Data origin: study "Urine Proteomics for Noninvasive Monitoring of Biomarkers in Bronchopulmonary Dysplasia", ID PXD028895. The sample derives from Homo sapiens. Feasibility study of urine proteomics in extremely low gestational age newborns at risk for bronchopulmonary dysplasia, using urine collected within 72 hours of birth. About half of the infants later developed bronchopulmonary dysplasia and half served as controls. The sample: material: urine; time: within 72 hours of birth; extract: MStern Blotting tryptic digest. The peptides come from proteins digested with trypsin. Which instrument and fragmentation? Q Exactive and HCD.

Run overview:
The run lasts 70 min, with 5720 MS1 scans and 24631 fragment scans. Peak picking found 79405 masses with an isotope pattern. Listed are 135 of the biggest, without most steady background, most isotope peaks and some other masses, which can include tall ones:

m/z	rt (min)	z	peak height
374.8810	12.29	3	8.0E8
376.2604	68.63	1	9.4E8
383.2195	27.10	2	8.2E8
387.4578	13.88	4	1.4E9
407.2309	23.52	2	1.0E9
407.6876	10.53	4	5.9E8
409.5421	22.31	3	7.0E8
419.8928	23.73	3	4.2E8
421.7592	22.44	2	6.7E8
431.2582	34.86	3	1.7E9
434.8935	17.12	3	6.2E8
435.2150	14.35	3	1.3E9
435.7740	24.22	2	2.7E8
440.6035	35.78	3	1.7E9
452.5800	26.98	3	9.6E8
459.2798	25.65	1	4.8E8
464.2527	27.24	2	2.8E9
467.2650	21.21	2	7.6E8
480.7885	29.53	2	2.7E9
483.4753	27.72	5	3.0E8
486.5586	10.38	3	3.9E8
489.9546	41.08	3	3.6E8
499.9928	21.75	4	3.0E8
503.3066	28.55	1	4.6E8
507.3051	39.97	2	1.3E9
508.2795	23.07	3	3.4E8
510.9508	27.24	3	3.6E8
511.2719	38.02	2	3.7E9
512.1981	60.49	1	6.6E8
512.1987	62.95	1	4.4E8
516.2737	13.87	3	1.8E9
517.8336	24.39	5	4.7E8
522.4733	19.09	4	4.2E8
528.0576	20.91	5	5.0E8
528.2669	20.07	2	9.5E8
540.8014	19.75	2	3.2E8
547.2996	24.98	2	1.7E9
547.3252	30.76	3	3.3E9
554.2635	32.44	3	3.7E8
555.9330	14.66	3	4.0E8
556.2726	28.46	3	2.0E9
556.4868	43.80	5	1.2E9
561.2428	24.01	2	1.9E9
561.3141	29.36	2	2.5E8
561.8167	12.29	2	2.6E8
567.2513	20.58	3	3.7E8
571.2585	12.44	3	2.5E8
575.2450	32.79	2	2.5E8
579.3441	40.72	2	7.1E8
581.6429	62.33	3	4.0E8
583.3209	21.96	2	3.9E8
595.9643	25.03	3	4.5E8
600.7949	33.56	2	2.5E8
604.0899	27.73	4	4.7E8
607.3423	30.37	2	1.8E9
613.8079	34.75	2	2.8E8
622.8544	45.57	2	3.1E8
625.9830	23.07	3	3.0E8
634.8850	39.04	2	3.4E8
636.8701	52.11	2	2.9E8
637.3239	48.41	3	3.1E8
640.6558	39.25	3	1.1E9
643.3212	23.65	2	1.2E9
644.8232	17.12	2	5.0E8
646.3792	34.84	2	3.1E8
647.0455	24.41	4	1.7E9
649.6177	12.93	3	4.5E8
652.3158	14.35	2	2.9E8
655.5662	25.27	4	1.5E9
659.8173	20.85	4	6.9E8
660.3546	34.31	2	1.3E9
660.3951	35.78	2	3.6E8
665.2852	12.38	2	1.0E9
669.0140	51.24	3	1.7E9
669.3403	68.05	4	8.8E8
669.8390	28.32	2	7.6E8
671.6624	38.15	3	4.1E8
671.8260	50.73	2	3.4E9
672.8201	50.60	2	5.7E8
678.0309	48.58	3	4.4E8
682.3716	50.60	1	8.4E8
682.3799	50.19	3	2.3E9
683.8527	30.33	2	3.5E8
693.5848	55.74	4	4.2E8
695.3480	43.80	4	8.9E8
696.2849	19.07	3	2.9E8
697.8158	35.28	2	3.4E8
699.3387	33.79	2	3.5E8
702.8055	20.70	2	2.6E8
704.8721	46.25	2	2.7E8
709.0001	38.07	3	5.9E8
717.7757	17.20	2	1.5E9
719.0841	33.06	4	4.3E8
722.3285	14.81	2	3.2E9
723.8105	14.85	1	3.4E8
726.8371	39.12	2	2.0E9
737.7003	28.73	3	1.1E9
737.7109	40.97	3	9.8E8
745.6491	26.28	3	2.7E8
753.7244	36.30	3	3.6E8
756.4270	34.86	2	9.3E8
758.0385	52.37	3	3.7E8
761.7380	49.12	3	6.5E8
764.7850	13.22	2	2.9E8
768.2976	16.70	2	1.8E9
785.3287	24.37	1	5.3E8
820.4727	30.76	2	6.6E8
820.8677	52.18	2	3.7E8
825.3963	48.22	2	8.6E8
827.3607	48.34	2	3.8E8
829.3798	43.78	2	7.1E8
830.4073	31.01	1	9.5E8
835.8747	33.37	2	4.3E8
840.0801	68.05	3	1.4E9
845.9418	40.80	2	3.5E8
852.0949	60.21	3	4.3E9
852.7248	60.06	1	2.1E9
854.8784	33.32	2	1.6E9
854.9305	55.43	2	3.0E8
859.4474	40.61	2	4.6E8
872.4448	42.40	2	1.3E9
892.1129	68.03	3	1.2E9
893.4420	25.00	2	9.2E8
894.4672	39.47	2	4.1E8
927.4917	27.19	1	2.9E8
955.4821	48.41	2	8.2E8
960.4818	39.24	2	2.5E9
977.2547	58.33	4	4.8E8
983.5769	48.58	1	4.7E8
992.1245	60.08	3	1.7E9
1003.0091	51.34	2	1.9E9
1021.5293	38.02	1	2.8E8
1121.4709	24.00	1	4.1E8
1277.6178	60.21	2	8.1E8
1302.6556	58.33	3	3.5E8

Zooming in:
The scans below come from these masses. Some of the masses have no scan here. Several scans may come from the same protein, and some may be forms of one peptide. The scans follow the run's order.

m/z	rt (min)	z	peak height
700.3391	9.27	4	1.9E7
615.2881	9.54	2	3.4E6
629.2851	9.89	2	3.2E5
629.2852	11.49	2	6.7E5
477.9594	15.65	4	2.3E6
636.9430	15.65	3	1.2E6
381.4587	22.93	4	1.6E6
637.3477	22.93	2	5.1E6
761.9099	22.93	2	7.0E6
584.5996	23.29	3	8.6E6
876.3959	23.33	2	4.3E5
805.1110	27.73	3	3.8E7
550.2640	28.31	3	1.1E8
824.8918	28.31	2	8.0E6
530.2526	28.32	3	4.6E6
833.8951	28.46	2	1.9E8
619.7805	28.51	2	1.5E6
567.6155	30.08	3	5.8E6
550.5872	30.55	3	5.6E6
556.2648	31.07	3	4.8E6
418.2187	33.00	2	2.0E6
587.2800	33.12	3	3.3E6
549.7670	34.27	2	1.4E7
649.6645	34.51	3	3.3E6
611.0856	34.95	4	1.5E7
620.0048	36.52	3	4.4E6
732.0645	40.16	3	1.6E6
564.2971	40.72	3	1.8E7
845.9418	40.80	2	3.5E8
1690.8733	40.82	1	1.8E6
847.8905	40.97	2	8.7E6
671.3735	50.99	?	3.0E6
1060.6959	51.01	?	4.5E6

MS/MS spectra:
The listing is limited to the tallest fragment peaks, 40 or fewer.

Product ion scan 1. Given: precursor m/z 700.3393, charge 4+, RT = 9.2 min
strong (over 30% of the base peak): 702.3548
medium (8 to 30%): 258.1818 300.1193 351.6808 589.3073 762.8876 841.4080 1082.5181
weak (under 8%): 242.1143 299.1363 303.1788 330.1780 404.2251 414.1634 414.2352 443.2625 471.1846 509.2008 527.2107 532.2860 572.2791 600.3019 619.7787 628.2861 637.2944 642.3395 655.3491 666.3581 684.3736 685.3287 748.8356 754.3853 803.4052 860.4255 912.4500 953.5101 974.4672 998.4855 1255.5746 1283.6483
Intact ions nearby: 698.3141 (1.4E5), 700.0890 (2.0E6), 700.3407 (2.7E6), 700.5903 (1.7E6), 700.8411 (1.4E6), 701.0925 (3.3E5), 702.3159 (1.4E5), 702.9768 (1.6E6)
Sequence: no peptide assigned

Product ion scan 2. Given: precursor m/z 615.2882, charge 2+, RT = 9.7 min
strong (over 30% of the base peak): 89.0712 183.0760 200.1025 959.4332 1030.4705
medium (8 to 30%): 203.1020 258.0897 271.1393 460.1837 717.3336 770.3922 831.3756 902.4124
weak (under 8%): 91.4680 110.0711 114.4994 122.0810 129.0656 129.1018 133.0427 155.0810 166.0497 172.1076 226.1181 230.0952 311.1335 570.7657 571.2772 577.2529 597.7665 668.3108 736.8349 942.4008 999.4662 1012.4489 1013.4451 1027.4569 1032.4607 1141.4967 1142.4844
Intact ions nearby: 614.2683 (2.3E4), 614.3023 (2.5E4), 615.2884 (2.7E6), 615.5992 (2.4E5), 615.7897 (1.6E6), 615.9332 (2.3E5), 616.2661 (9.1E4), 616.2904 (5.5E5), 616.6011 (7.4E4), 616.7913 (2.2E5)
Sequence: AQAGANTRPC(+57.02)PS
Estimated confidence: 99%
Also possible: none in contention
From: Basement membrane-specific heparan sulfate proteoglycan core protein (HSPG2, P98160)
Identified fragments: 1030.4705 -> y10; 200.1025 -> b2; 959.4332 -> y9; 183.0760 -> b2-NH3; 203.1020 -> y2; 831.3756 -> y7; 271.1393 -> b3; 258.0897 -> internal PC(+57.02); 902.4124 -> y8; 717.3336 -> y6; 460.1837 -> y4; 770.3922 -> b8; 570.7657 -> y11-H2O²⁺; 172.1076 -> a2; 311.1335 -> b4-NH3; 1141.4967 -> y11-NH3; 1013.4451 -> y10-NH3; 230.0952 -> internal PC(+57.02)-CO; 942.4008 -> y9-NH3; 129.0656 -> internal AG; 133.0427 -> immonium C(cam)

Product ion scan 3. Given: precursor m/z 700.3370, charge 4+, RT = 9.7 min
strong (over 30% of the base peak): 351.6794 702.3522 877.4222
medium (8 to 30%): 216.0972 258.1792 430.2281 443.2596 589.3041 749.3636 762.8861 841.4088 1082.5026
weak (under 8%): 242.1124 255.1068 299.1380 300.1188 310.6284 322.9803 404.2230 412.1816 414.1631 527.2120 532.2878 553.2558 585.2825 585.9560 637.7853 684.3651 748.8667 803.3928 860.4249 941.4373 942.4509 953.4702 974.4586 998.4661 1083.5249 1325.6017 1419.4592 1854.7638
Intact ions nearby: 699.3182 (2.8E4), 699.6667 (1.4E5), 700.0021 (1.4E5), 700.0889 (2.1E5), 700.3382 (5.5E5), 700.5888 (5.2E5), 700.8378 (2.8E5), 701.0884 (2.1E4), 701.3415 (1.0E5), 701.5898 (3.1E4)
Sequence: no confident match

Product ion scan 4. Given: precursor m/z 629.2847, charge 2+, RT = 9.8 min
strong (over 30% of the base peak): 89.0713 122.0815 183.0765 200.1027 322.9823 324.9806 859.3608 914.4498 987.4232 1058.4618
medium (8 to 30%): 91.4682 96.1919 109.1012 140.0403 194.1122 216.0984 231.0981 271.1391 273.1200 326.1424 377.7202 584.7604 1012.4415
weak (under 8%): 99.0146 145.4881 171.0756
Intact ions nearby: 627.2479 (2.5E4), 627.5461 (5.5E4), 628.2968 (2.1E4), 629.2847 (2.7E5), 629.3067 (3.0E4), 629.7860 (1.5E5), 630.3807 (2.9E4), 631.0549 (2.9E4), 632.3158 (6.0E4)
Sequence: AQAGANTRPC(+57.02)PS(+27.99)
Estimated confidence: 40%
Also possible: none in contention
From: Basement membrane-specific heparan sulfate proteoglycan core protein (HSPG2, P98160), if the peptide is right
Identified fragments: 1058.4618 -> y10; 200.1027 -> b2; 987.4232 -> y9; 183.0765 -> b2-NH3; 859.3608 -> y7; 271.1391 -> b3; 231.0981 -> y2; 216.0984 -> internal NT; 584.7604 -> y11-H2O²⁺

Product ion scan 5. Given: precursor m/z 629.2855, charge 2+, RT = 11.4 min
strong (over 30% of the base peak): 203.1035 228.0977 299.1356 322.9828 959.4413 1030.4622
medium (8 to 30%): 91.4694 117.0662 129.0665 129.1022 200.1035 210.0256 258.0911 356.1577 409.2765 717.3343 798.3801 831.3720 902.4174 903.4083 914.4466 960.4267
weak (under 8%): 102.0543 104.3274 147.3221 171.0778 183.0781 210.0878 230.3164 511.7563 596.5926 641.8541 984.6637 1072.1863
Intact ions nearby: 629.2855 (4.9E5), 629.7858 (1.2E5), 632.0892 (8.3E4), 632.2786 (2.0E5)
Compared with scan 2, the neutral mass is about 27.99 Da heavier. Recurring here: that scan's y2, y6, y7, y8, y9 and y10. Shifted by that mass: scan 2's b2 to 228.0977, b3 to 299.1356, b8 to 798.3801.
Sequence: (+27.99)-AQAGANTRPC(+57.02)PS
Estimated confidence: 90%
Also possible: none in contention
From: Basement membrane-specific heparan sulfate proteoglycan core protein (HSPG2, P98160)
Identified fragments: 228.0977 -> b2; 959.4413 -> y9; 203.1035 -> y2; 299.1356 -> b3; 1030.4622 -> y10; 831.3720 -> y7; 258.0911 -> internal PC(+57.02); 200.1035 -> a2; 356.1577 -> b4; 902.4174 -> y8; 129.0665 -> internal AG; 798.3801 -> b8; 717.3343 -> y6; 210.0878 -> b2-H2O

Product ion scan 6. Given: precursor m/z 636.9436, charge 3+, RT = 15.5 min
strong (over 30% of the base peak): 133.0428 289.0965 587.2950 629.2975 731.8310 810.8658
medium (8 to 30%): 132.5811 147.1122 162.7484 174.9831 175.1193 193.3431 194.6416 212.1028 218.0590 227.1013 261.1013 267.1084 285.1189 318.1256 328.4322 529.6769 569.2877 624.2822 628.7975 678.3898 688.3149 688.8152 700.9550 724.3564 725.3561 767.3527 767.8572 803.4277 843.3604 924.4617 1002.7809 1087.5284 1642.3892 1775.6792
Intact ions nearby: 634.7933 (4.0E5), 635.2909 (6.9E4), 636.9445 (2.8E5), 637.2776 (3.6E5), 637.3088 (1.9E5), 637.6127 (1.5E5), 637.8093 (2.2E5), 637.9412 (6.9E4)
Sequence: AGC(+57.02)SASGAC(+57.02)YSLHHATMK
Estimated confidence: 99%
Also possible: none in contention
From: C-type lectin domain family 14 member A (CLEC14A, Q86T13)
Identified fragments: 731.8310 -> y13²⁺; 133.0428 -> immonium C(cam); 289.0965 -> b3; 587.2950 -> y5; 810.8658 -> y15²⁺; 767.8572 -> y14²⁺ iso1; 688.8152 -> y12²⁺ iso1; 624.2822 -> y10²⁺; 767.3527 -> y14²⁺; 1087.5284 -> y9; 688.3149 -> y12²⁺; 569.2877 -> y5-H2O; 724.3564 -> y6; 261.1013 -> a3; 924.4617 -> y8; 218.0590 -> internal GC(+57.02); 147.1122 -> y1

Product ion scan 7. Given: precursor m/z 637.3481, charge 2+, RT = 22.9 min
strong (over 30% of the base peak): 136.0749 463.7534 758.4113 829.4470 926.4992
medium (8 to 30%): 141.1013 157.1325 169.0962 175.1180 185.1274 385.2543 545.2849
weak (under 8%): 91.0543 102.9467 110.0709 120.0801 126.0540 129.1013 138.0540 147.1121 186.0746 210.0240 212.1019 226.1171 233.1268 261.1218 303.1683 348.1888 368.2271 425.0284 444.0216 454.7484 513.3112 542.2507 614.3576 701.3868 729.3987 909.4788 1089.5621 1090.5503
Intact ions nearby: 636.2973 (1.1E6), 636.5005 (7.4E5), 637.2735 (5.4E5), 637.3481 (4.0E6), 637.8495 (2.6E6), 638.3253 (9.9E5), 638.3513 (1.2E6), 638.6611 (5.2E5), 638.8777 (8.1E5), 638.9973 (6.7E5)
Sequence: LAYPAGSTQPIR
Estimated confidence: 99%
Also possible: none in contention
From: Basement membrane-specific heparan sulfate proteoglycan core protein (HSPG2, P98160)
Identified fragments: 136.0749 -> immonium Y; 926.4992 -> y9; 463.7534 -> y9²⁺; 829.4470 -> y8; 758.4113 -> y7; 185.1274 -> b2; 169.0962 -> internal PA; 141.1013 -> internal PA-CO; 545.2849 -> y10²⁺; 385.2543 -> y3; 157.1325 -> a2; 175.1180 -> y1; 261.1218 -> internal YP; 701.3868 -> y6; 614.3576 -> y5; 226.1171 -> internal QP; 1089.5621 -> y10; 233.1268 -> internal YP-CO; 454.7484 -> y9-H2O²⁺; 909.4788 -> y9-NH3; 513.3112 -> y4; 542.2507 -> internal PAGSTQ; 348.1888 -> b3; 368.2271 -> y3-NH3

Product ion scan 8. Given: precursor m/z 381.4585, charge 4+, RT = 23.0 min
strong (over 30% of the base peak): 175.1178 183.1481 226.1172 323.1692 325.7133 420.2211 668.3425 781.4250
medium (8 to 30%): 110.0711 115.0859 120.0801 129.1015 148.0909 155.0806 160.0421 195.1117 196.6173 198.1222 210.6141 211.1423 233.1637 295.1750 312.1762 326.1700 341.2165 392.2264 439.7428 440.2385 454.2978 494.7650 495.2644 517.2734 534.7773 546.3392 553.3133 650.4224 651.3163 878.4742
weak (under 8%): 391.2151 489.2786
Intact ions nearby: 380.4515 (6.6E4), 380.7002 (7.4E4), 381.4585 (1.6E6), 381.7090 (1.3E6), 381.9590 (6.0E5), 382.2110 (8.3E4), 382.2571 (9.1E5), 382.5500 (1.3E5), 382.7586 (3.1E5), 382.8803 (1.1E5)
Sequence: PGAPPPQPLDLQHR
Estimated confidence: 99%
Also possible: none in contention
From: Basement membrane-specific heparan sulfate proteoglycan core protein (HSPG2, P98160)
Identified fragments: 323.1692 -> b4; 668.3425 -> y5; 420.2211 -> b5; 226.1172 -> b3; 183.1481 -> internal PL-CO; 781.4250 -> y6; 175.1178 -> y1; 553.3133 -> y4; 439.7428 -> y7²⁺; 295.1750 -> a4; 392.2264 -> a5; 878.4742 -> y7; 312.1762 -> y2; 326.1700 -> internal PLD; 211.1423 -> internal PL; 155.0806 -> b2; 495.2644 -> y8-H2O²⁺ iso1; 517.2734 -> b6; 494.7650 -> y8-H2O²⁺; 651.3163 -> y5-NH3; 198.1222 -> a3; 195.1117 -> internal PP; 110.0711 -> immonium H; 391.2151 -> y6²⁺; 489.2786 -> a6

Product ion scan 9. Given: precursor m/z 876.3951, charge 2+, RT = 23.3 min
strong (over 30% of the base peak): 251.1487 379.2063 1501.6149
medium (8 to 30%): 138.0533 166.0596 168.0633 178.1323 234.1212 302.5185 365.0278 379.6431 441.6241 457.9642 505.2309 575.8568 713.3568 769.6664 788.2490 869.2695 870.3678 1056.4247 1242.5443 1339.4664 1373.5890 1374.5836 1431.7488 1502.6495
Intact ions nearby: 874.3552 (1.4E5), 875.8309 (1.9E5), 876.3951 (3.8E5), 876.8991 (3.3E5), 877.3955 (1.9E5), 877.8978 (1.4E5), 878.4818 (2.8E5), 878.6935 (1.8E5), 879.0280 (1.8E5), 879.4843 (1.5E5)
Sequence: LHQMSVADSGEYVC(+57.02)R
Estimated confidence: 90%
Also possible: none in contention
From: Basement membrane-specific heparan sulfate proteoglycan core protein (HSPG2, P98160)
Identified fragments: 251.1487 -> b2; 379.2063 -> b3; 1501.6149 -> y13; 870.3678 -> y7; 1374.5836 -> y12 iso1; 1373.5890 -> y12; 1056.4247 -> y9; 1242.5443 -> y11; 505.2309 -> b10-NH3²⁺

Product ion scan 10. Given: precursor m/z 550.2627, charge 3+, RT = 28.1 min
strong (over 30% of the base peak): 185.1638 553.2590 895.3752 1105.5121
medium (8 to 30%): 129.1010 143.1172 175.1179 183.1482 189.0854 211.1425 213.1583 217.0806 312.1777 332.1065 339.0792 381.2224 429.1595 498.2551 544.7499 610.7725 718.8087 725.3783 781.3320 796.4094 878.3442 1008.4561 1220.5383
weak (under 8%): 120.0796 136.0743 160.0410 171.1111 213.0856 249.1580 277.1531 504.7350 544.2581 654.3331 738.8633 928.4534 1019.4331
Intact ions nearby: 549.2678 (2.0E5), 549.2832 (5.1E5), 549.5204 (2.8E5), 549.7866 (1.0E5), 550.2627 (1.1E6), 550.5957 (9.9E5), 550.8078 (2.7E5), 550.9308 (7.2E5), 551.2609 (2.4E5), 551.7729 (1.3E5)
Sequence: LVSEDPIND(-18.01)GEWHR
Estimated confidence: 75%
Also possible: LVSEDPINDGE(-18.01)WHR (prob. 15%)
From: Basement membrane-specific heparan sulfate proteoglycan core protein (HSPG2, P98160)
Identified fragments (first sequence): 895.3752 -> y7; 185.1638 -> a2; 553.2590 -> y9²⁺; 1105.5121 -> y9; 1008.4561 -> y8; 183.1482 -> internal PI-CO; 217.0806 -> internal SE; 213.1583 -> b2; 332.1065 -> internal SED; 175.1179 -> y1; 781.3320 -> y6; 498.2551 -> y3; 189.0854 -> internal SE-CO; 610.7725 -> y10²⁺; 312.1777 -> y2; 544.7499 -> y9-NH3²⁺; 878.3442 -> y7-NH3; 211.1425 -> internal PI; 429.1595 -> internal SEDP; 718.8087 -> y12²⁺; 1220.5383 -> y10; 504.7350 -> y8²⁺; 213.0856 -> internal DP; 544.2581 -> b5

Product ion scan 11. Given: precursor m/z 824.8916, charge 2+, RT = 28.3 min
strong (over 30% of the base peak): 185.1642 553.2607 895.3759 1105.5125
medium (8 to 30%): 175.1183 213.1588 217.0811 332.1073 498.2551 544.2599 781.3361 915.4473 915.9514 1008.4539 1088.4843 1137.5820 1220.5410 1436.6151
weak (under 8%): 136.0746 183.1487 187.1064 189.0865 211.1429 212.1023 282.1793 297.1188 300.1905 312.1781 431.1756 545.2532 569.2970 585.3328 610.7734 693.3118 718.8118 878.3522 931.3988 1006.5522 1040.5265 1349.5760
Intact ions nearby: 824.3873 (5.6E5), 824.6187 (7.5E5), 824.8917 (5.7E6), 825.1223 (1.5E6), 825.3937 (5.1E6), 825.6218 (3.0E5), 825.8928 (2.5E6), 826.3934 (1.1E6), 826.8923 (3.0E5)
Sequence: LVSEDPIND(-18.01)GEWHR
Estimated confidence: 75%
Also possible: LVSEDPINDGE(-18.01)WHR (prob. 15%)
From: Basement membrane-specific heparan sulfate proteoglycan core protein (HSPG2, P98160)
Identified fragments (first sequence): 1105.5125 -> y9; 185.1642 -> a2; 895.3759 -> y7; 553.2607 -> y9²⁺; 332.1073 -> internal SED; 1436.6151 -> y12; 213.1588 -> b2; 1220.5410 -> y10; 175.1183 -> y1; 217.0811 -> internal SE; 1008.4539 -> y8; 781.3361 -> y6; 1088.4843 -> y9-NH3; 544.2599 -> b5; 498.2551 -> y3; 300.1905 -> b3; 610.7734 -> y10²⁺; 183.1487 -> internal PI-CO; 312.1781 -> y2; 718.8118 -> y12²⁺; 189.0865 -> internal SE-CO; 878.3522 -> y7-NH3; 1349.5760 -> y11; 282.1793 -> b3-H2O; 431.1756 -> internal VSED; 187.1064 -> internal VS; 211.1429 -> internal PI

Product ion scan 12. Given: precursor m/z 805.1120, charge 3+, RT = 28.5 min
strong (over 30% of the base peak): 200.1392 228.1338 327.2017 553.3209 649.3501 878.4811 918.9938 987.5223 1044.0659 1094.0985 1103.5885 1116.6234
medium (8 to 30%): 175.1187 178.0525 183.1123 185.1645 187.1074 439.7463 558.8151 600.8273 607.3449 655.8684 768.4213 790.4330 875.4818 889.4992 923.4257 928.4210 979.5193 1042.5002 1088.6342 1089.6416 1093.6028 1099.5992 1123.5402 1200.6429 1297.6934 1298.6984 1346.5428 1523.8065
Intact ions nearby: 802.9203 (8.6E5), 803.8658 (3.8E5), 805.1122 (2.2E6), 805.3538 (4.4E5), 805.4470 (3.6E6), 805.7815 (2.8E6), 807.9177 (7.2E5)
Compared with scan 8, the neutral mass is about 890.51 Da heavier. Shared peaks include that scan's y1, y4, y7 and y7²⁺. Shifted by that mass: scan 8's b3 to 1116.6234 (b11 here).
Sequence: NLVLHSARPGAPPPQPLDLQHR
Estimated confidence: 99%
Also possible: none in contention
From: Basement membrane-specific heparan sulfate proteoglycan core protein (HSPG2, P98160)
Identified fragments: 987.5223 -> y18²⁺; 1044.0659 -> y19²⁺; 878.4811 -> y7; 327.2017 -> b3; 200.1392 -> a2; 228.1338 -> b2; 918.9938 -> y17²⁺; 1103.5885 -> y9; 649.3501 -> y11²⁺; 1094.0985 -> y20²⁺ iso1; 553.3209 -> y4; 1116.6234 -> b11; 1093.6028 -> y20²⁺; 1200.6429 -> y10; 600.8273 -> y10²⁺; 558.8151 -> b11²⁺; 175.1187 -> y1; 875.4818 -> y16²⁺; 1089.6416 -> a11 iso1; 1088.6342 -> a11; 607.3449 -> b12²⁺; 439.7463 -> y7²⁺; 1099.5992 -> b11-NH3; 1298.6984 -> y11 iso1; 768.4213 -> b15²⁺; 1297.6934 -> y11; 655.8684 -> b13²⁺

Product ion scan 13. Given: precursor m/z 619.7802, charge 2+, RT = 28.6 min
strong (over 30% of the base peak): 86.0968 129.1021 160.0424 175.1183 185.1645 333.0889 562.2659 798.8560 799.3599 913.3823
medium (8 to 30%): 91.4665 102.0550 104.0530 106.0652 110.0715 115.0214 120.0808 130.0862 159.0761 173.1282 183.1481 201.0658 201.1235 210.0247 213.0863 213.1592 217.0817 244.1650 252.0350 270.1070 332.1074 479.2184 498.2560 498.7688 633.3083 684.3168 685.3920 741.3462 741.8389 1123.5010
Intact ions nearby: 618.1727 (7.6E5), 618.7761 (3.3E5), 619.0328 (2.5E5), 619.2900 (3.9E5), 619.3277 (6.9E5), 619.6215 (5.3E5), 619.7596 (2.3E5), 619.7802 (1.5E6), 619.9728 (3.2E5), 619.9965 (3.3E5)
Sequence: DPINDGEWHR
Estimated confidence: 99%
Also possible: none in contention
From: Basement membrane-specific heparan sulfate proteoglycan core protein (HSPG2, P98160)
Identified fragments: 86.0968 -> immonium L/I; 562.2659 -> y9²⁺; 913.3823 -> y7; 175.1183 -> y1; 110.0715 -> immonium H; 498.2560 -> y3; 213.0863 -> b2; 684.3168 -> y5; 102.0550 -> immonium E

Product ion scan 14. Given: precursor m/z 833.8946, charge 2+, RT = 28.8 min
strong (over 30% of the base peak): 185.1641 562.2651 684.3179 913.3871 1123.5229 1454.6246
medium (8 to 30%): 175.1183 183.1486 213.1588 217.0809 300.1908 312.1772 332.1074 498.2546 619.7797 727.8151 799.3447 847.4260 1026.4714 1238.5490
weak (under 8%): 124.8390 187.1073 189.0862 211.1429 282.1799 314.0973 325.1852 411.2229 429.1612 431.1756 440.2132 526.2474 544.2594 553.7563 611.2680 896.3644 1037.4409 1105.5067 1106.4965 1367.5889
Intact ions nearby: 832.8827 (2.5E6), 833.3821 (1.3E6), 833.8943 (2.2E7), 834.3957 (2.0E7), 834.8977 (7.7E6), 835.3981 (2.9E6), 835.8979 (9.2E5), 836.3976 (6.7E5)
Compared with scan 13, this peptide measures about 428.23 Da heavier. Shared peaks include scan 13's y1, y3, y5, y7 and y9²⁺.
Sequence: LVSEDPINDGEWHR
Estimated confidence: 99%
Also possible: none in contention
From: Basement membrane-specific heparan sulfate proteoglycan core protein (HSPG2, P98160)
Identified fragments: 1123.5229 -> y9; 185.1641 -> a2; 684.3179 -> y5; 913.3871 -> y7; 562.2651 -> y9²⁺; 1454.6246 -> y12; 213.1588 -> b2; 332.1074 -> internal SED; 1238.5490 -> y10; 498.2546 -> y3; 799.3447 -> y6; 175.1183 -> y1; 727.8151 -> y12²⁺; 1026.4714 -> y8; 217.0809 -> internal SE; 312.1772 -> y2; 619.7797 -> y10²⁺; 183.1486 -> internal PI-CO; 300.1908 -> b3; 544.2594 -> b5; 1106.4965 -> y9-NH3; 1367.5889 -> y11; 440.2132 -> internal DPIN; 189.0862 -> internal SE-CO; 431.1756 -> internal VSED; 282.1799 -> b3-H2O; 211.1429 -> internal PI; 553.7563 -> y9-NH3²⁺; 526.2474 -> b5-H2O; 896.3644 -> y7-NH3; 187.1073 -> internal VS; 1105.5067 -> y9-H2O; 325.1852 -> internal PIN; 429.1612 -> internal SEDP; 411.2229 -> b4-H2O; 314.0973 -> internal SED-H2O; 611.2680 -> y10-NH3²⁺

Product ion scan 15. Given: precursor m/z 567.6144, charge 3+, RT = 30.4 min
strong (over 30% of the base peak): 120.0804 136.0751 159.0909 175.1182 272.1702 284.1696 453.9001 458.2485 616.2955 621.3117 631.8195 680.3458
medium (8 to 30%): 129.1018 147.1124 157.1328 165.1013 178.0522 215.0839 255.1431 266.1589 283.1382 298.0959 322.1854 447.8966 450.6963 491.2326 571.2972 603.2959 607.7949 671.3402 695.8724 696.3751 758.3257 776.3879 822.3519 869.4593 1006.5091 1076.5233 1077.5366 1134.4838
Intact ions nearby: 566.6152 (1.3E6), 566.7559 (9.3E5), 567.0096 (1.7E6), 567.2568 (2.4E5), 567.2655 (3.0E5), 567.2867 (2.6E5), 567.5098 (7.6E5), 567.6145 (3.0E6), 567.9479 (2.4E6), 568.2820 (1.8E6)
Sequence: C(+39.99)VVPGQAHAQVTWHK
Estimated confidence: 70%
Also possible: none in contention
From: Basement membrane-specific heparan sulfate proteoglycan core protein (HSPG2, P98160), if the peptide is right
Identified fragments: 680.3458 -> y12²⁺; 159.0909 -> immonium W; 453.9001 -> y12³⁺; 631.8195 -> y11²⁺; 616.2955 -> b12²⁺; 284.1696 -> y2; 129.1018 -> y1-H2O; 869.4593 -> y7; 215.0839 -> a2; 283.1382 -> internal PGQ; 147.1124 -> y1; 491.2326 -> internal PGQAH; 671.3402 -> y12-H2O²⁺; 266.1589 -> y2-H2O; 1006.5091 -> y8; 571.2972 -> y4

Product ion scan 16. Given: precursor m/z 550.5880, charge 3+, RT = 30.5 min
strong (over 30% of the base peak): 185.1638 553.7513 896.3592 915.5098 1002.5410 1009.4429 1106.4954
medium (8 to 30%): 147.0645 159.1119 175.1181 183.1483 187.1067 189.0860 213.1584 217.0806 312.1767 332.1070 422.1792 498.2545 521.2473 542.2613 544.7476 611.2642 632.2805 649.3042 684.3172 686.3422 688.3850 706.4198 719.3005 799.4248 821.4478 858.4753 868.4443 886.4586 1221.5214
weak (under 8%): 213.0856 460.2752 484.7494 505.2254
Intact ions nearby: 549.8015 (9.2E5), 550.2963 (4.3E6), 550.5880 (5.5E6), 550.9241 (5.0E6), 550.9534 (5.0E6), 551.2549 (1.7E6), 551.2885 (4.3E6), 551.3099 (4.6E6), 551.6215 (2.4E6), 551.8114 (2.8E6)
Relative to scan 14, this peptide measures about 17.03 Da lighter. The peaks in common include that scan's b2, y1, y2, y3 and y5. Shifted by that mass, divided by the ion's charge: that scan's y7 to 896.3592, y8 to 1009.4429, y9 to 1106.4954, y9²⁺ to 553.7513, y10 to 1221.5214.
Sequence: LVSEDPIN(-17.03)DGEWHR
Estimated confidence: 75%
Also possible: none in contention
From: Basement membrane-specific heparan sulfate proteoglycan core protein (HSPG2, P98160), if the peptide is right
Identified fragments: 553.7513 -> y9²⁺; 185.1638 -> a2; 896.3592 -> y7; 1106.4954 -> y9; 1009.4429 -> y8; 175.1181 -> y1; 217.0806 -> internal SE; 189.0860 -> internal SE-CO; 213.1584 -> b2; 332.1070 -> internal SED; 611.2642 -> y10²⁺; 498.2545 -> y3; 684.3172 -> y5; 1221.5214 -> y10; 159.1119 -> internal VS-CO; 312.1767 -> y2; 187.1067 -> internal VS; 719.3005 -> y12²⁺; 544.7476 -> y9-H2O²⁺; 505.2254 -> y8²⁺; 213.0856 -> internal DP

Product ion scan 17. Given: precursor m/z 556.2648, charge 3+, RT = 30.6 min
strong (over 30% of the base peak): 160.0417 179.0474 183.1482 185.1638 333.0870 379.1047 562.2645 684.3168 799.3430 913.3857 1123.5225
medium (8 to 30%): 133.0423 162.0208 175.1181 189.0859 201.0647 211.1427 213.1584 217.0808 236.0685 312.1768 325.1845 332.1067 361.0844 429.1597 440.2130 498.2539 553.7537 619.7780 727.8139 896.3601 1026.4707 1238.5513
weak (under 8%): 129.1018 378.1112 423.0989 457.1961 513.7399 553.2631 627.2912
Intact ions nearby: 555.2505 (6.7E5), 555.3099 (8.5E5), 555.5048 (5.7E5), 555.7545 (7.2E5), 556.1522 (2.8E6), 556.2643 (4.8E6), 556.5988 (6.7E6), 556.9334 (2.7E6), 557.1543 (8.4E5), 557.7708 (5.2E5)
The same neutral mass as scan 14, at another charge, but 2 min later. The peaks in common include that scan's y6, y7, y8, y9, y9²⁺, y10, y10²⁺ and y12²⁺.
Sequence: LVSEDPINDGEWHR
Estimated confidence: 99%
Also possible: none in contention
From: Basement membrane-specific heparan sulfate proteoglycan core protein (HSPG2, P98160)
Identified fragments: 185.1638 -> a2; 913.3857 -> y7; 562.2645 -> y9²⁺; 684.3168 -> y5; 1123.5225 -> y9; 183.1482 -> internal PI-CO; 799.3430 -> y6; 332.1067 -> internal SED; 213.1584 -> b2; 175.1181 -> y1; 498.2539 -> y3; 217.0808 -> internal SE; 1026.4707 -> y8; 189.0859 -> internal SE-CO; 553.7537 -> y9-NH3²⁺; 312.1768 -> y2; 619.7780 -> y10²⁺; 211.1427 -> internal PI; 440.2130 -> internal DPIN; 896.3601 -> y7-NH3; 429.1597 -> internal SEDP; 727.8139 -> y12²⁺; 325.1845 -> internal PIN; 1238.5513 -> y10; 513.7399 -> y8²⁺; 457.1961 -> y7²⁺; 553.2631 -> y9-H2O²⁺; 627.2912 -> y4

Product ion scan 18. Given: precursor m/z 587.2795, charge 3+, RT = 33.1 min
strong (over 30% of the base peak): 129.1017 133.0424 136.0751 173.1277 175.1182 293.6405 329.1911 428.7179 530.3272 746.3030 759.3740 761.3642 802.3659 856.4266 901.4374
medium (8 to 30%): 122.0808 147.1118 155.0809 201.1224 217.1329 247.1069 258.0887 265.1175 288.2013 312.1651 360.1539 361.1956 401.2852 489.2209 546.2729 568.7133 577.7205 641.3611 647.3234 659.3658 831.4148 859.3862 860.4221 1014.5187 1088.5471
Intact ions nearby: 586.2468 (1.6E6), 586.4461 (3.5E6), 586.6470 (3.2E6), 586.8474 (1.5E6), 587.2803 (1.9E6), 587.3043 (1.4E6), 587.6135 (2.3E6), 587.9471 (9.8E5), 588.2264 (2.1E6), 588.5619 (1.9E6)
Sequence: WDKLSGDVLC(+57.02)PC(+57.02)PGR
Estimated confidence: 99%
Also possible: none in contention
From: C-type lectin domain family 14 member A (CLEC14A, Q86T13)
Identified fragments: 746.3030 -> y6; 133.0424 -> immonium C(cam); 901.4374 -> b8; 329.1911 -> y3; 175.1182 -> y1; 293.6405 -> y5²⁺; 802.3659 -> b7; 489.2209 -> y4; 312.1651 -> y3-NH3; 1014.5187 -> b9; 859.3862 -> y7
Apparently also in the isolation window: VTVEDKDLVNTANWR, charge 3, m/z 587.30; its peaks: 201.1224 -> b2; 361.1956 -> y2; 546.2729 -> y4; 647.3234 -> y5; 761.3642 -> y6; 1088.5471 -> y9

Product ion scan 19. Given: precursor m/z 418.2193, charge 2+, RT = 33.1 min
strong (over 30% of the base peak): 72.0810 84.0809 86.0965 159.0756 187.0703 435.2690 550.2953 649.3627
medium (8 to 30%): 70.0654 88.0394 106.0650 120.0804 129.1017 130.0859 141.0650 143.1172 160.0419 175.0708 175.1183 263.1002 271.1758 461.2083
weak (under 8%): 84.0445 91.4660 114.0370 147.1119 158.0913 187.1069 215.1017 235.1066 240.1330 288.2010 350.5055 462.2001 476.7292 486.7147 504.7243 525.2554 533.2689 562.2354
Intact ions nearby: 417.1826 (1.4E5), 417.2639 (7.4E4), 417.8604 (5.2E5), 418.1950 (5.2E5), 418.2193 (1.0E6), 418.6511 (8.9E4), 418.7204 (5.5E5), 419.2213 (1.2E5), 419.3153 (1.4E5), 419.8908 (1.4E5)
Sequence: DAVDFLR
Estimated confidence: 99%
Also possible: none in contention
From: Epidermal growth factor receptor kinase substrate 8-like protein 2 (EPS8L2, Q9H6S3)
Identified fragments: 72.0810 -> immonium V; 159.0756 -> a2; 550.2953 -> y4; 187.0703 -> b2; 435.2690 -> y3; 649.3627 -> y5; 86.0965 -> immonium L/I; 175.1183 -> y1; 88.0394 -> a1; 120.0804 -> immonium F; 271.1758 -> y2-NH3; 263.1002 -> internal DF; 288.2010 -> y2; 187.1069 -> internal VD-CO; 215.1017 -> internal VD; 533.2689 -> y4-NH3; 158.0913 -> y1-NH3; 235.1066 -> internal DF-CO

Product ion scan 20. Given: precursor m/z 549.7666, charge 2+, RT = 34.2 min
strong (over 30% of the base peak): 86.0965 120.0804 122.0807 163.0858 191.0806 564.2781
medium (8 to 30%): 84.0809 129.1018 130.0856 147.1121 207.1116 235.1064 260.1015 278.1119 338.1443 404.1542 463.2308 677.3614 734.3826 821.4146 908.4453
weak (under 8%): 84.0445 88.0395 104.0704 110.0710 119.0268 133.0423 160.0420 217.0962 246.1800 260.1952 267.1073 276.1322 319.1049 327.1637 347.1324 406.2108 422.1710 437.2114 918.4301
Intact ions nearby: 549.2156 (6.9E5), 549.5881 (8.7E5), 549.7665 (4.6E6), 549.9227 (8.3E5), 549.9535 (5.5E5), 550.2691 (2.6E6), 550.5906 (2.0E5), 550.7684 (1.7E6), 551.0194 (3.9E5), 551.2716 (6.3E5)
Sequence: (+43.01)-FSSGITGC(+57.02)VK
Estimated confidence: 90%
Also possible: none in contention
From: Basement membrane-specific heparan sulfate proteoglycan core protein (HSPG2, P98160)
Identified fragments: 120.0804 -> immonium F; 163.0858 -> a1; 564.2781 -> y5; 191.0806 -> b1; 86.0965 -> immonium L/I; 908.4453 -> y9; 821.4146 -> y8; 734.3826 -> y7; 463.2308 -> y4; 147.1121 -> y1; 260.1015 -> b2-H2O; 404.1542 -> b4-H2O; 677.3614 -> y6; 130.0856 -> y1-NH3; 84.0809 -> immonium K-NH3; 129.1018 -> y1-H2O; 278.1119 -> b2; 319.1049 -> internal TGC(+57.02); 347.1324 -> b3-H2O; 406.2108 -> y3; 246.1800 -> y2; 133.0423 -> immonium C(cam)

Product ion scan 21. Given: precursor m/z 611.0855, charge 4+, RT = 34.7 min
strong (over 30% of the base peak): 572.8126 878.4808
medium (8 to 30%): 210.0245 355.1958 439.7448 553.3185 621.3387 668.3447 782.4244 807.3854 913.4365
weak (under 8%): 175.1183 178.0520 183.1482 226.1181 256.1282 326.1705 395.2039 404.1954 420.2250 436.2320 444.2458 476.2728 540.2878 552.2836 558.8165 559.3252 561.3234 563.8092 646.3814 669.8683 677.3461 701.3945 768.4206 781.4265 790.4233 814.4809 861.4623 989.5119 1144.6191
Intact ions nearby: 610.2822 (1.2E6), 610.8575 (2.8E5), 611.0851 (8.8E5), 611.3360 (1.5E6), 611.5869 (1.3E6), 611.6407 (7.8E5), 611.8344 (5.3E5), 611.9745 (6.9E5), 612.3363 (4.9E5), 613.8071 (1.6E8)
Sequence: (+27.99)-NLVLHSARPGAPPPQPLDLQHR
Estimated confidence: 35%
Also possible: none in contention
From: Basement membrane-specific heparan sulfate proteoglycan core protein (HSPG2, P98160), if the peptide is right
Identified fragments: 572.8126 -> b11²⁺; 878.4808 -> y7; 668.3447 -> y5; 553.3185 -> y4; 621.3387 -> b12²⁺; 782.4244 -> b15²⁺; 439.7448 -> y7²⁺; 355.1958 -> b3; 256.1282 -> b2; 781.4265 -> y6; 175.1183 -> y1; 1144.6191 -> b11; 420.2250 -> internal PPPQ; 861.4623 -> y7-NH3; 669.8683 -> b13²⁺; 326.1705 -> internal PLD; 989.5119 -> y8-NH3; 226.1181 -> internal PQ; 563.8092 -> b11-H2O²⁺

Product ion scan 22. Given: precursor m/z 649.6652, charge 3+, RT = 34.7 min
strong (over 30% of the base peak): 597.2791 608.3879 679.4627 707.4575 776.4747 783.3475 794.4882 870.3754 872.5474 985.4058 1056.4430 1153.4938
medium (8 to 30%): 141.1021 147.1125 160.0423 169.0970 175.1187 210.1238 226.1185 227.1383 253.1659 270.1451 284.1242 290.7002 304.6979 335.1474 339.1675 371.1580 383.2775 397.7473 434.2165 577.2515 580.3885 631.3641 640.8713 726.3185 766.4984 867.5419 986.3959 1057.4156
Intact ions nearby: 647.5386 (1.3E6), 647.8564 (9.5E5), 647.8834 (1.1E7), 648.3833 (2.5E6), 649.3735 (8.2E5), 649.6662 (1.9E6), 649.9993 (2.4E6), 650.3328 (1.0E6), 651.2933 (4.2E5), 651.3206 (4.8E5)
Sequence: LRLPQVSPADSGEYVC(+57.02)R
Estimated confidence: 99%
Also possible: none in contention
From: Basement membrane-specific heparan sulfate proteoglycan core protein (HSPG2, P98160)
Identified fragments: 1153.4938 -> y10; 608.3879 -> b5; 794.4882 -> b7; 870.3754 -> y7; 985.4058 -> y8; 783.3475 -> y6; 597.2791 -> y4; 707.4575 -> b6; 1056.4430 -> y9; 679.4627 -> a6; 776.4747 -> b7-H2O; 577.2515 -> y10²⁺; 284.1242 -> internal PAD; 766.4984 -> a7; 726.3185 -> y5; 434.2165 -> y3; 169.0970 -> internal PA; 383.2775 -> b3; 397.7473 -> b7²⁺; 304.6979 -> b5²⁺; 253.1659 -> b2-NH3; 141.1021 -> internal PA-CO; 580.3885 -> a5; 226.1185 -> internal PQ; 335.1474 -> y2; 175.1187 -> y1; 371.1580 -> internal SPAD

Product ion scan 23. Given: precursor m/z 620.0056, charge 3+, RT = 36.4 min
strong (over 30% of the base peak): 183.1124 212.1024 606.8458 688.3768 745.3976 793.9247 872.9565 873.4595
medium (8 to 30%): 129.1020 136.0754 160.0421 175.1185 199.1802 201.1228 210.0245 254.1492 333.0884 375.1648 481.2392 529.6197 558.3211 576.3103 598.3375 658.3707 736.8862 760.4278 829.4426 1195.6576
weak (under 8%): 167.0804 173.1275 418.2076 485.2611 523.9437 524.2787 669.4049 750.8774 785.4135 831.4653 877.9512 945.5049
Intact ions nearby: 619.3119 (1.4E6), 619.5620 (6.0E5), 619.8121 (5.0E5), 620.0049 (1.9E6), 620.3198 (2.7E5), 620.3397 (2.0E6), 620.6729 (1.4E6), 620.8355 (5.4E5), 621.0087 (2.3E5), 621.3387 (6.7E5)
Sequence: LSAPNYPTISRPLIC(+57.02)R
Estimated confidence: 99%
Also possible: none in contention
From: Fibulin-5 (FBLN5, Q9UBX5)
Identified fragments: 606.8458 -> y10²⁺; 793.9247 -> y13²⁺; 745.3976 -> y12²⁺; 688.3768 -> y11²⁺; 873.4595 -> y15²⁺ iso1; 212.1024 -> internal PN; 183.1124 -> b2-H2O; 872.9565 -> y15²⁺; 829.4426 -> y14²⁺; 529.6197 -> y13³⁺; 201.1228 -> b2; 254.1492 -> b3-H2O; 658.3707 -> y5; 375.1648 -> internal PNY; 598.3375 -> y10-NH3²⁺; 558.3211 -> y9²⁺; 136.0754 -> immonium Y; 175.1185 -> y1; 1195.6576 -> y10-NH3; 736.8862 -> y12-NH3²⁺; 173.1275 -> a2; 785.4135 -> y13-NH3²⁺

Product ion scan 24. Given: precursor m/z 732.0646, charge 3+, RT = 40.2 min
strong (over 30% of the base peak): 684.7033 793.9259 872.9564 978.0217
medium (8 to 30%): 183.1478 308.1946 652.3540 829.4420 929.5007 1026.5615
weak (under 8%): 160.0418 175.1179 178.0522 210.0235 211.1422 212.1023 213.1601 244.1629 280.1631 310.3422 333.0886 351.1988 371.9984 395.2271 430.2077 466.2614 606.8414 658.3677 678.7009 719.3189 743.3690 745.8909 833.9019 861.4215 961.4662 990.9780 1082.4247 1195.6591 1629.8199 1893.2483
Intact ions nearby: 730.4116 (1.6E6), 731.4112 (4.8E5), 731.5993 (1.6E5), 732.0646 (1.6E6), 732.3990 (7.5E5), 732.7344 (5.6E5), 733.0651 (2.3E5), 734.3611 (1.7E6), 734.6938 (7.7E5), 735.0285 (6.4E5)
Against scan 23, the neutral mass is about 336.18 Da heavier. The peaks in common include that scan's y1, y5, y10²⁺, y13²⁺, y14²⁺ and y15²⁺.
Sequence: AAPPLSAPNYPTISRPLIC(+57.02)R
Estimated confidence: 90%
Also possible: none in contention
From: Fibulin-5 (FBLN5, Q9UBX5)
Identified fragments: 684.7033 -> y18³⁺; 872.9564 -> y15²⁺; 978.0217 -> y17²⁺; 793.9259 -> y13²⁺; 929.5007 -> y16²⁺; 829.4420 -> y14²⁺; 183.1478 -> internal PL-CO; 1026.5615 -> y18²⁺; 308.1946 -> internal PPL; 652.3540 -> y17³⁺; 658.3677 -> y5; 1195.6591 -> y10-NH3; 395.2271 -> internal PPLS; 606.8414 -> y10²⁺; 211.1422 -> internal PL; 175.1179 -> y1; 212.1023 -> internal PN; 466.2614 -> internal PPLSA

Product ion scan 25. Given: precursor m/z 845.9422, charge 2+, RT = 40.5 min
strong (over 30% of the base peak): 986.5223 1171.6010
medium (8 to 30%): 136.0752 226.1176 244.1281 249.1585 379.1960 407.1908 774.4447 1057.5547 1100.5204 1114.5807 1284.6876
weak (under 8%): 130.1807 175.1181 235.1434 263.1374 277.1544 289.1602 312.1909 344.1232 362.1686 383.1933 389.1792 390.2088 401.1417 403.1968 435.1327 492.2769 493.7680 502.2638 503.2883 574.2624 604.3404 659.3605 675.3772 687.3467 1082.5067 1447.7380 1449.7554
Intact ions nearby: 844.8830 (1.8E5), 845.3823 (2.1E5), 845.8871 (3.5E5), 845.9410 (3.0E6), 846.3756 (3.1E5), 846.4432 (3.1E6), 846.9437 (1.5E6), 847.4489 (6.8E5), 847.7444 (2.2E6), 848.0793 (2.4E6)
Sequence: GSVYIGGAPDVATLTGGR
Estimated confidence: 99%
Also possible: none in contention
From: Basement membrane-specific heparan sulfate proteoglycan core protein (HSPG2, P98160)
Identified fragments: 1171.6010 -> y13; 986.5223 -> y10; 226.1176 -> b3-H2O; 1284.6876 -> y14; 244.1281 -> b3; 1114.5807 -> y12; 774.4447 -> y8; 136.0752 -> immonium Y; 407.1908 -> b4; 379.1960 -> a4; 249.1585 -> internal YI-CO; 1057.5547 -> y11; 675.3772 -> y7; 604.3404 -> y6; 277.1544 -> internal YI; 502.2638 -> b5-H2O; 263.1374 -> internal VY; 390.2088 -> y4; 389.1792 -> b4-H2O; 289.1602 -> y3; 175.1181 -> y1; 503.2883 -> y5; 235.1434 -> internal VY-CO; 493.7680 -> y10²⁺; 687.3467 -> b8-H2O; 1447.7380 -> y15; 383.1933 -> internal APDV

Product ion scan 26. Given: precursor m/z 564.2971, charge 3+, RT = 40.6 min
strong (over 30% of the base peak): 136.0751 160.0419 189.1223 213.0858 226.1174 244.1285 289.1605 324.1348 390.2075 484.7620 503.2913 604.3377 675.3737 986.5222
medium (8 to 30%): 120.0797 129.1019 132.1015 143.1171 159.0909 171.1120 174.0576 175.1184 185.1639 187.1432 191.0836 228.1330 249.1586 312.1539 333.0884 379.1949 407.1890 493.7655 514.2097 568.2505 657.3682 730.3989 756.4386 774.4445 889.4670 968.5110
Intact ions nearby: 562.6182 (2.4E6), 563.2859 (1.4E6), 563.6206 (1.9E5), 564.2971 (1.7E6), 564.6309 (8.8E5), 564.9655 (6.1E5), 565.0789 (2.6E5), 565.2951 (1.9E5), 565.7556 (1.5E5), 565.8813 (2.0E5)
Same neutral mass as scan 25, at another charge and at about the same time. Shared peaks include that scan's y3, y4, y5, y6, y7, y8, y10 and y10²⁺.
Sequence: GSVYIGGAPDVATLTGGR
Estimated confidence: 99%
Also possible: none in contention
From: Basement membrane-specific heparan sulfate proteoglycan core protein (HSPG2, P98160)
Identified fragments: 604.3377 -> y6; 390.2075 -> y4; 675.3737 -> y7; 503.2913 -> y5; 213.0858 -> internal PD; 226.1174 -> b3-H2O; 136.0751 -> immonium Y; 986.5222 -> y10; 289.1605 -> y3; 484.7620 -> y10-H2O²⁺; 244.1285 -> b3; 407.1890 -> b4; 774.4445 -> y8; 657.3682 -> y7-H2O; 312.1539 -> internal PDV; 493.7655 -> y10²⁺; 143.1171 -> internal IG-CO; 379.1949 -> a4; 889.4670 -> y9; 756.4386 -> y8-H2O; 175.1184 -> y1; 171.1120 -> internal IG; 968.5110 -> y10-H2O; 228.1330 -> internal IGG

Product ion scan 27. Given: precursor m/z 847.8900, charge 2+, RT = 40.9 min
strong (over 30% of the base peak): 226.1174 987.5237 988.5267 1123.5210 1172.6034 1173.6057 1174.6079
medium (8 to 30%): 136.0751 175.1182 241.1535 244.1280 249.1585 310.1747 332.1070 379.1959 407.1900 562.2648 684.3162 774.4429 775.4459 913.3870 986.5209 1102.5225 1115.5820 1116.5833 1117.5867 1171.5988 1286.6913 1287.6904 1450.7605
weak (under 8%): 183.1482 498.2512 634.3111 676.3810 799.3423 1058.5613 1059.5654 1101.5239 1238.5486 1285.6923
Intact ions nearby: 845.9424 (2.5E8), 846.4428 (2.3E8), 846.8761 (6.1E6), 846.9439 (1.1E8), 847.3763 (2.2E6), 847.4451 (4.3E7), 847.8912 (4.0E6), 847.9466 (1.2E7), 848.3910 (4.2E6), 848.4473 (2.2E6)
Compared with scan 14, the neutral mass is about 27.99 Da heavier. Shared peaks include that scan's y1, y3, y5, y6, y7, y9, y9²⁺ and y10. Shifted by that mass: that scan's b2 to 241.1535.
Sequence: (+27.99)-LVSEDPINDGEWHR
Estimated confidence: 85%
Also possible: none in contention
From: Basement membrane-specific heparan sulfate proteoglycan core protein (HSPG2, P98160)
Identified fragments: 1123.5210 -> y9; 913.3870 -> y7; 684.3162 -> y5; 562.2648 -> y9²⁺; 241.1535 -> b2; 175.1182 -> y1; 310.1747 -> b3-H2O; 1238.5486 -> y10; 799.3423 -> y6; 498.2512 -> y3

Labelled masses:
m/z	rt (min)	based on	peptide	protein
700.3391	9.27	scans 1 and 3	unknown	-
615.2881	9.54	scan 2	AQAGANTRPC(+57.02)PS	HSPG2
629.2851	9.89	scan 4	AQAGANTRPC(+57.02)PS(+27.99) (only a guess)	HSPG2, if the peptide is right
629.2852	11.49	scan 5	(+27.99)-AQAGANTRPC(+57.02)PS	HSPG2
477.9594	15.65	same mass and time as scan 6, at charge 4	AGC(+57.02)SASGAC(+57.02)YSLHHATMK	CLEC14A
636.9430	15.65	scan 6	AGC(+57.02)SASGAC(+57.02)YSLHHATMK	CLEC14A
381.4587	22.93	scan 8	PGAPPPQPLDLQHR	HSPG2
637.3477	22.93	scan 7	LAYPAGSTQPIR	HSPG2
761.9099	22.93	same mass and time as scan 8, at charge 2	PGAPPPQPLDLQHR	HSPG2
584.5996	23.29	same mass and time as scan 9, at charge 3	LHQMSVADSGEYVC(+57.02)R	HSPG2
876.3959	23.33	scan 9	LHQMSVADSGEYVC(+57.02)R	HSPG2
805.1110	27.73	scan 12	NLVLHSARPGAPPPQPLDLQHR	HSPG2
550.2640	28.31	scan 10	LVSEDPIND(-18.01)GEWHR (site uncertain)	HSPG2
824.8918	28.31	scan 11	LVSEDPIND(-18.01)GEWHR (site uncertain)	HSPG2
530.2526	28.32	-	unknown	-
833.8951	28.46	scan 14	LVSEDPINDGEWHR	HSPG2
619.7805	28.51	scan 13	DPINDGEWHR	HSPG2
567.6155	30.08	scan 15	C(+39.99)VVPGQAHAQVTWHK (uncertain)	HSPG2, if the peptide is right
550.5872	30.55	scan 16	LVSEDPIN(-17.03)DGEWHR (uncertain)	HSPG2, if the peptide is right
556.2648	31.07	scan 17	LVSEDPINDGEWHR	HSPG2
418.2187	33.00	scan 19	DAVDFLR	EPS8L2
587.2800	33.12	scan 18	WDKLSGDVLC(+57.02)PC(+57.02)PGR	CLEC14A
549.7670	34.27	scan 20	(+43.01)-FSSGITGC(+57.02)VK	HSPG2
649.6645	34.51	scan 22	LRLPQVSPADSGEYVC(+57.02)R	HSPG2
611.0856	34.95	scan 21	(+27.99)-NLVLHSARPGAPPPQPLDLQHR (only a guess)	HSPG2, if the peptide is right
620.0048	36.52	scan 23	LSAPNYPTISRPLIC(+57.02)R	FBLN5
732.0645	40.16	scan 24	AAPPLSAPNYPTISRPLIC(+57.02)R	FBLN5
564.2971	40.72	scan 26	GSVYIGGAPDVATLTGGR	HSPG2
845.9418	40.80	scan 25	GSVYIGGAPDVATLTGGR	HSPG2
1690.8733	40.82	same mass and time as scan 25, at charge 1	GSVYIGGAPDVATLTGGR	HSPG2
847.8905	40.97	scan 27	(+27.99)-LVSEDPINDGEWHR	HSPG2
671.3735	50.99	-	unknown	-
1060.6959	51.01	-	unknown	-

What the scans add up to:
- Scans 2, 5, 7, 8, 9, 10, 11, 12, 13, 14, 17, 20, 22, 25, 26 and 27: 10 peptides of Basement membrane-specific heparan sulfate proteoglycan core protein (HSPG2, P98160). These scans cover residues 2102-2118, 2333-2344, 2683-2697, 4282-4295 and 4330-4391 of its 4391 residues. Scans 4, 15, 16 and 21 may belong here too.
- Scans 6 and 18: 2 peptides of C-type lectin domain family 14 member A (CLEC14A, Q86T13). These scans cover residues 29-46 and 235-249 of its 490 residues.
- Scans 23 and 24: 2 peptides of Fibulin-5 (FBLN5, Q9UBX5). These scans cover residues 95-114 of its 448 residues.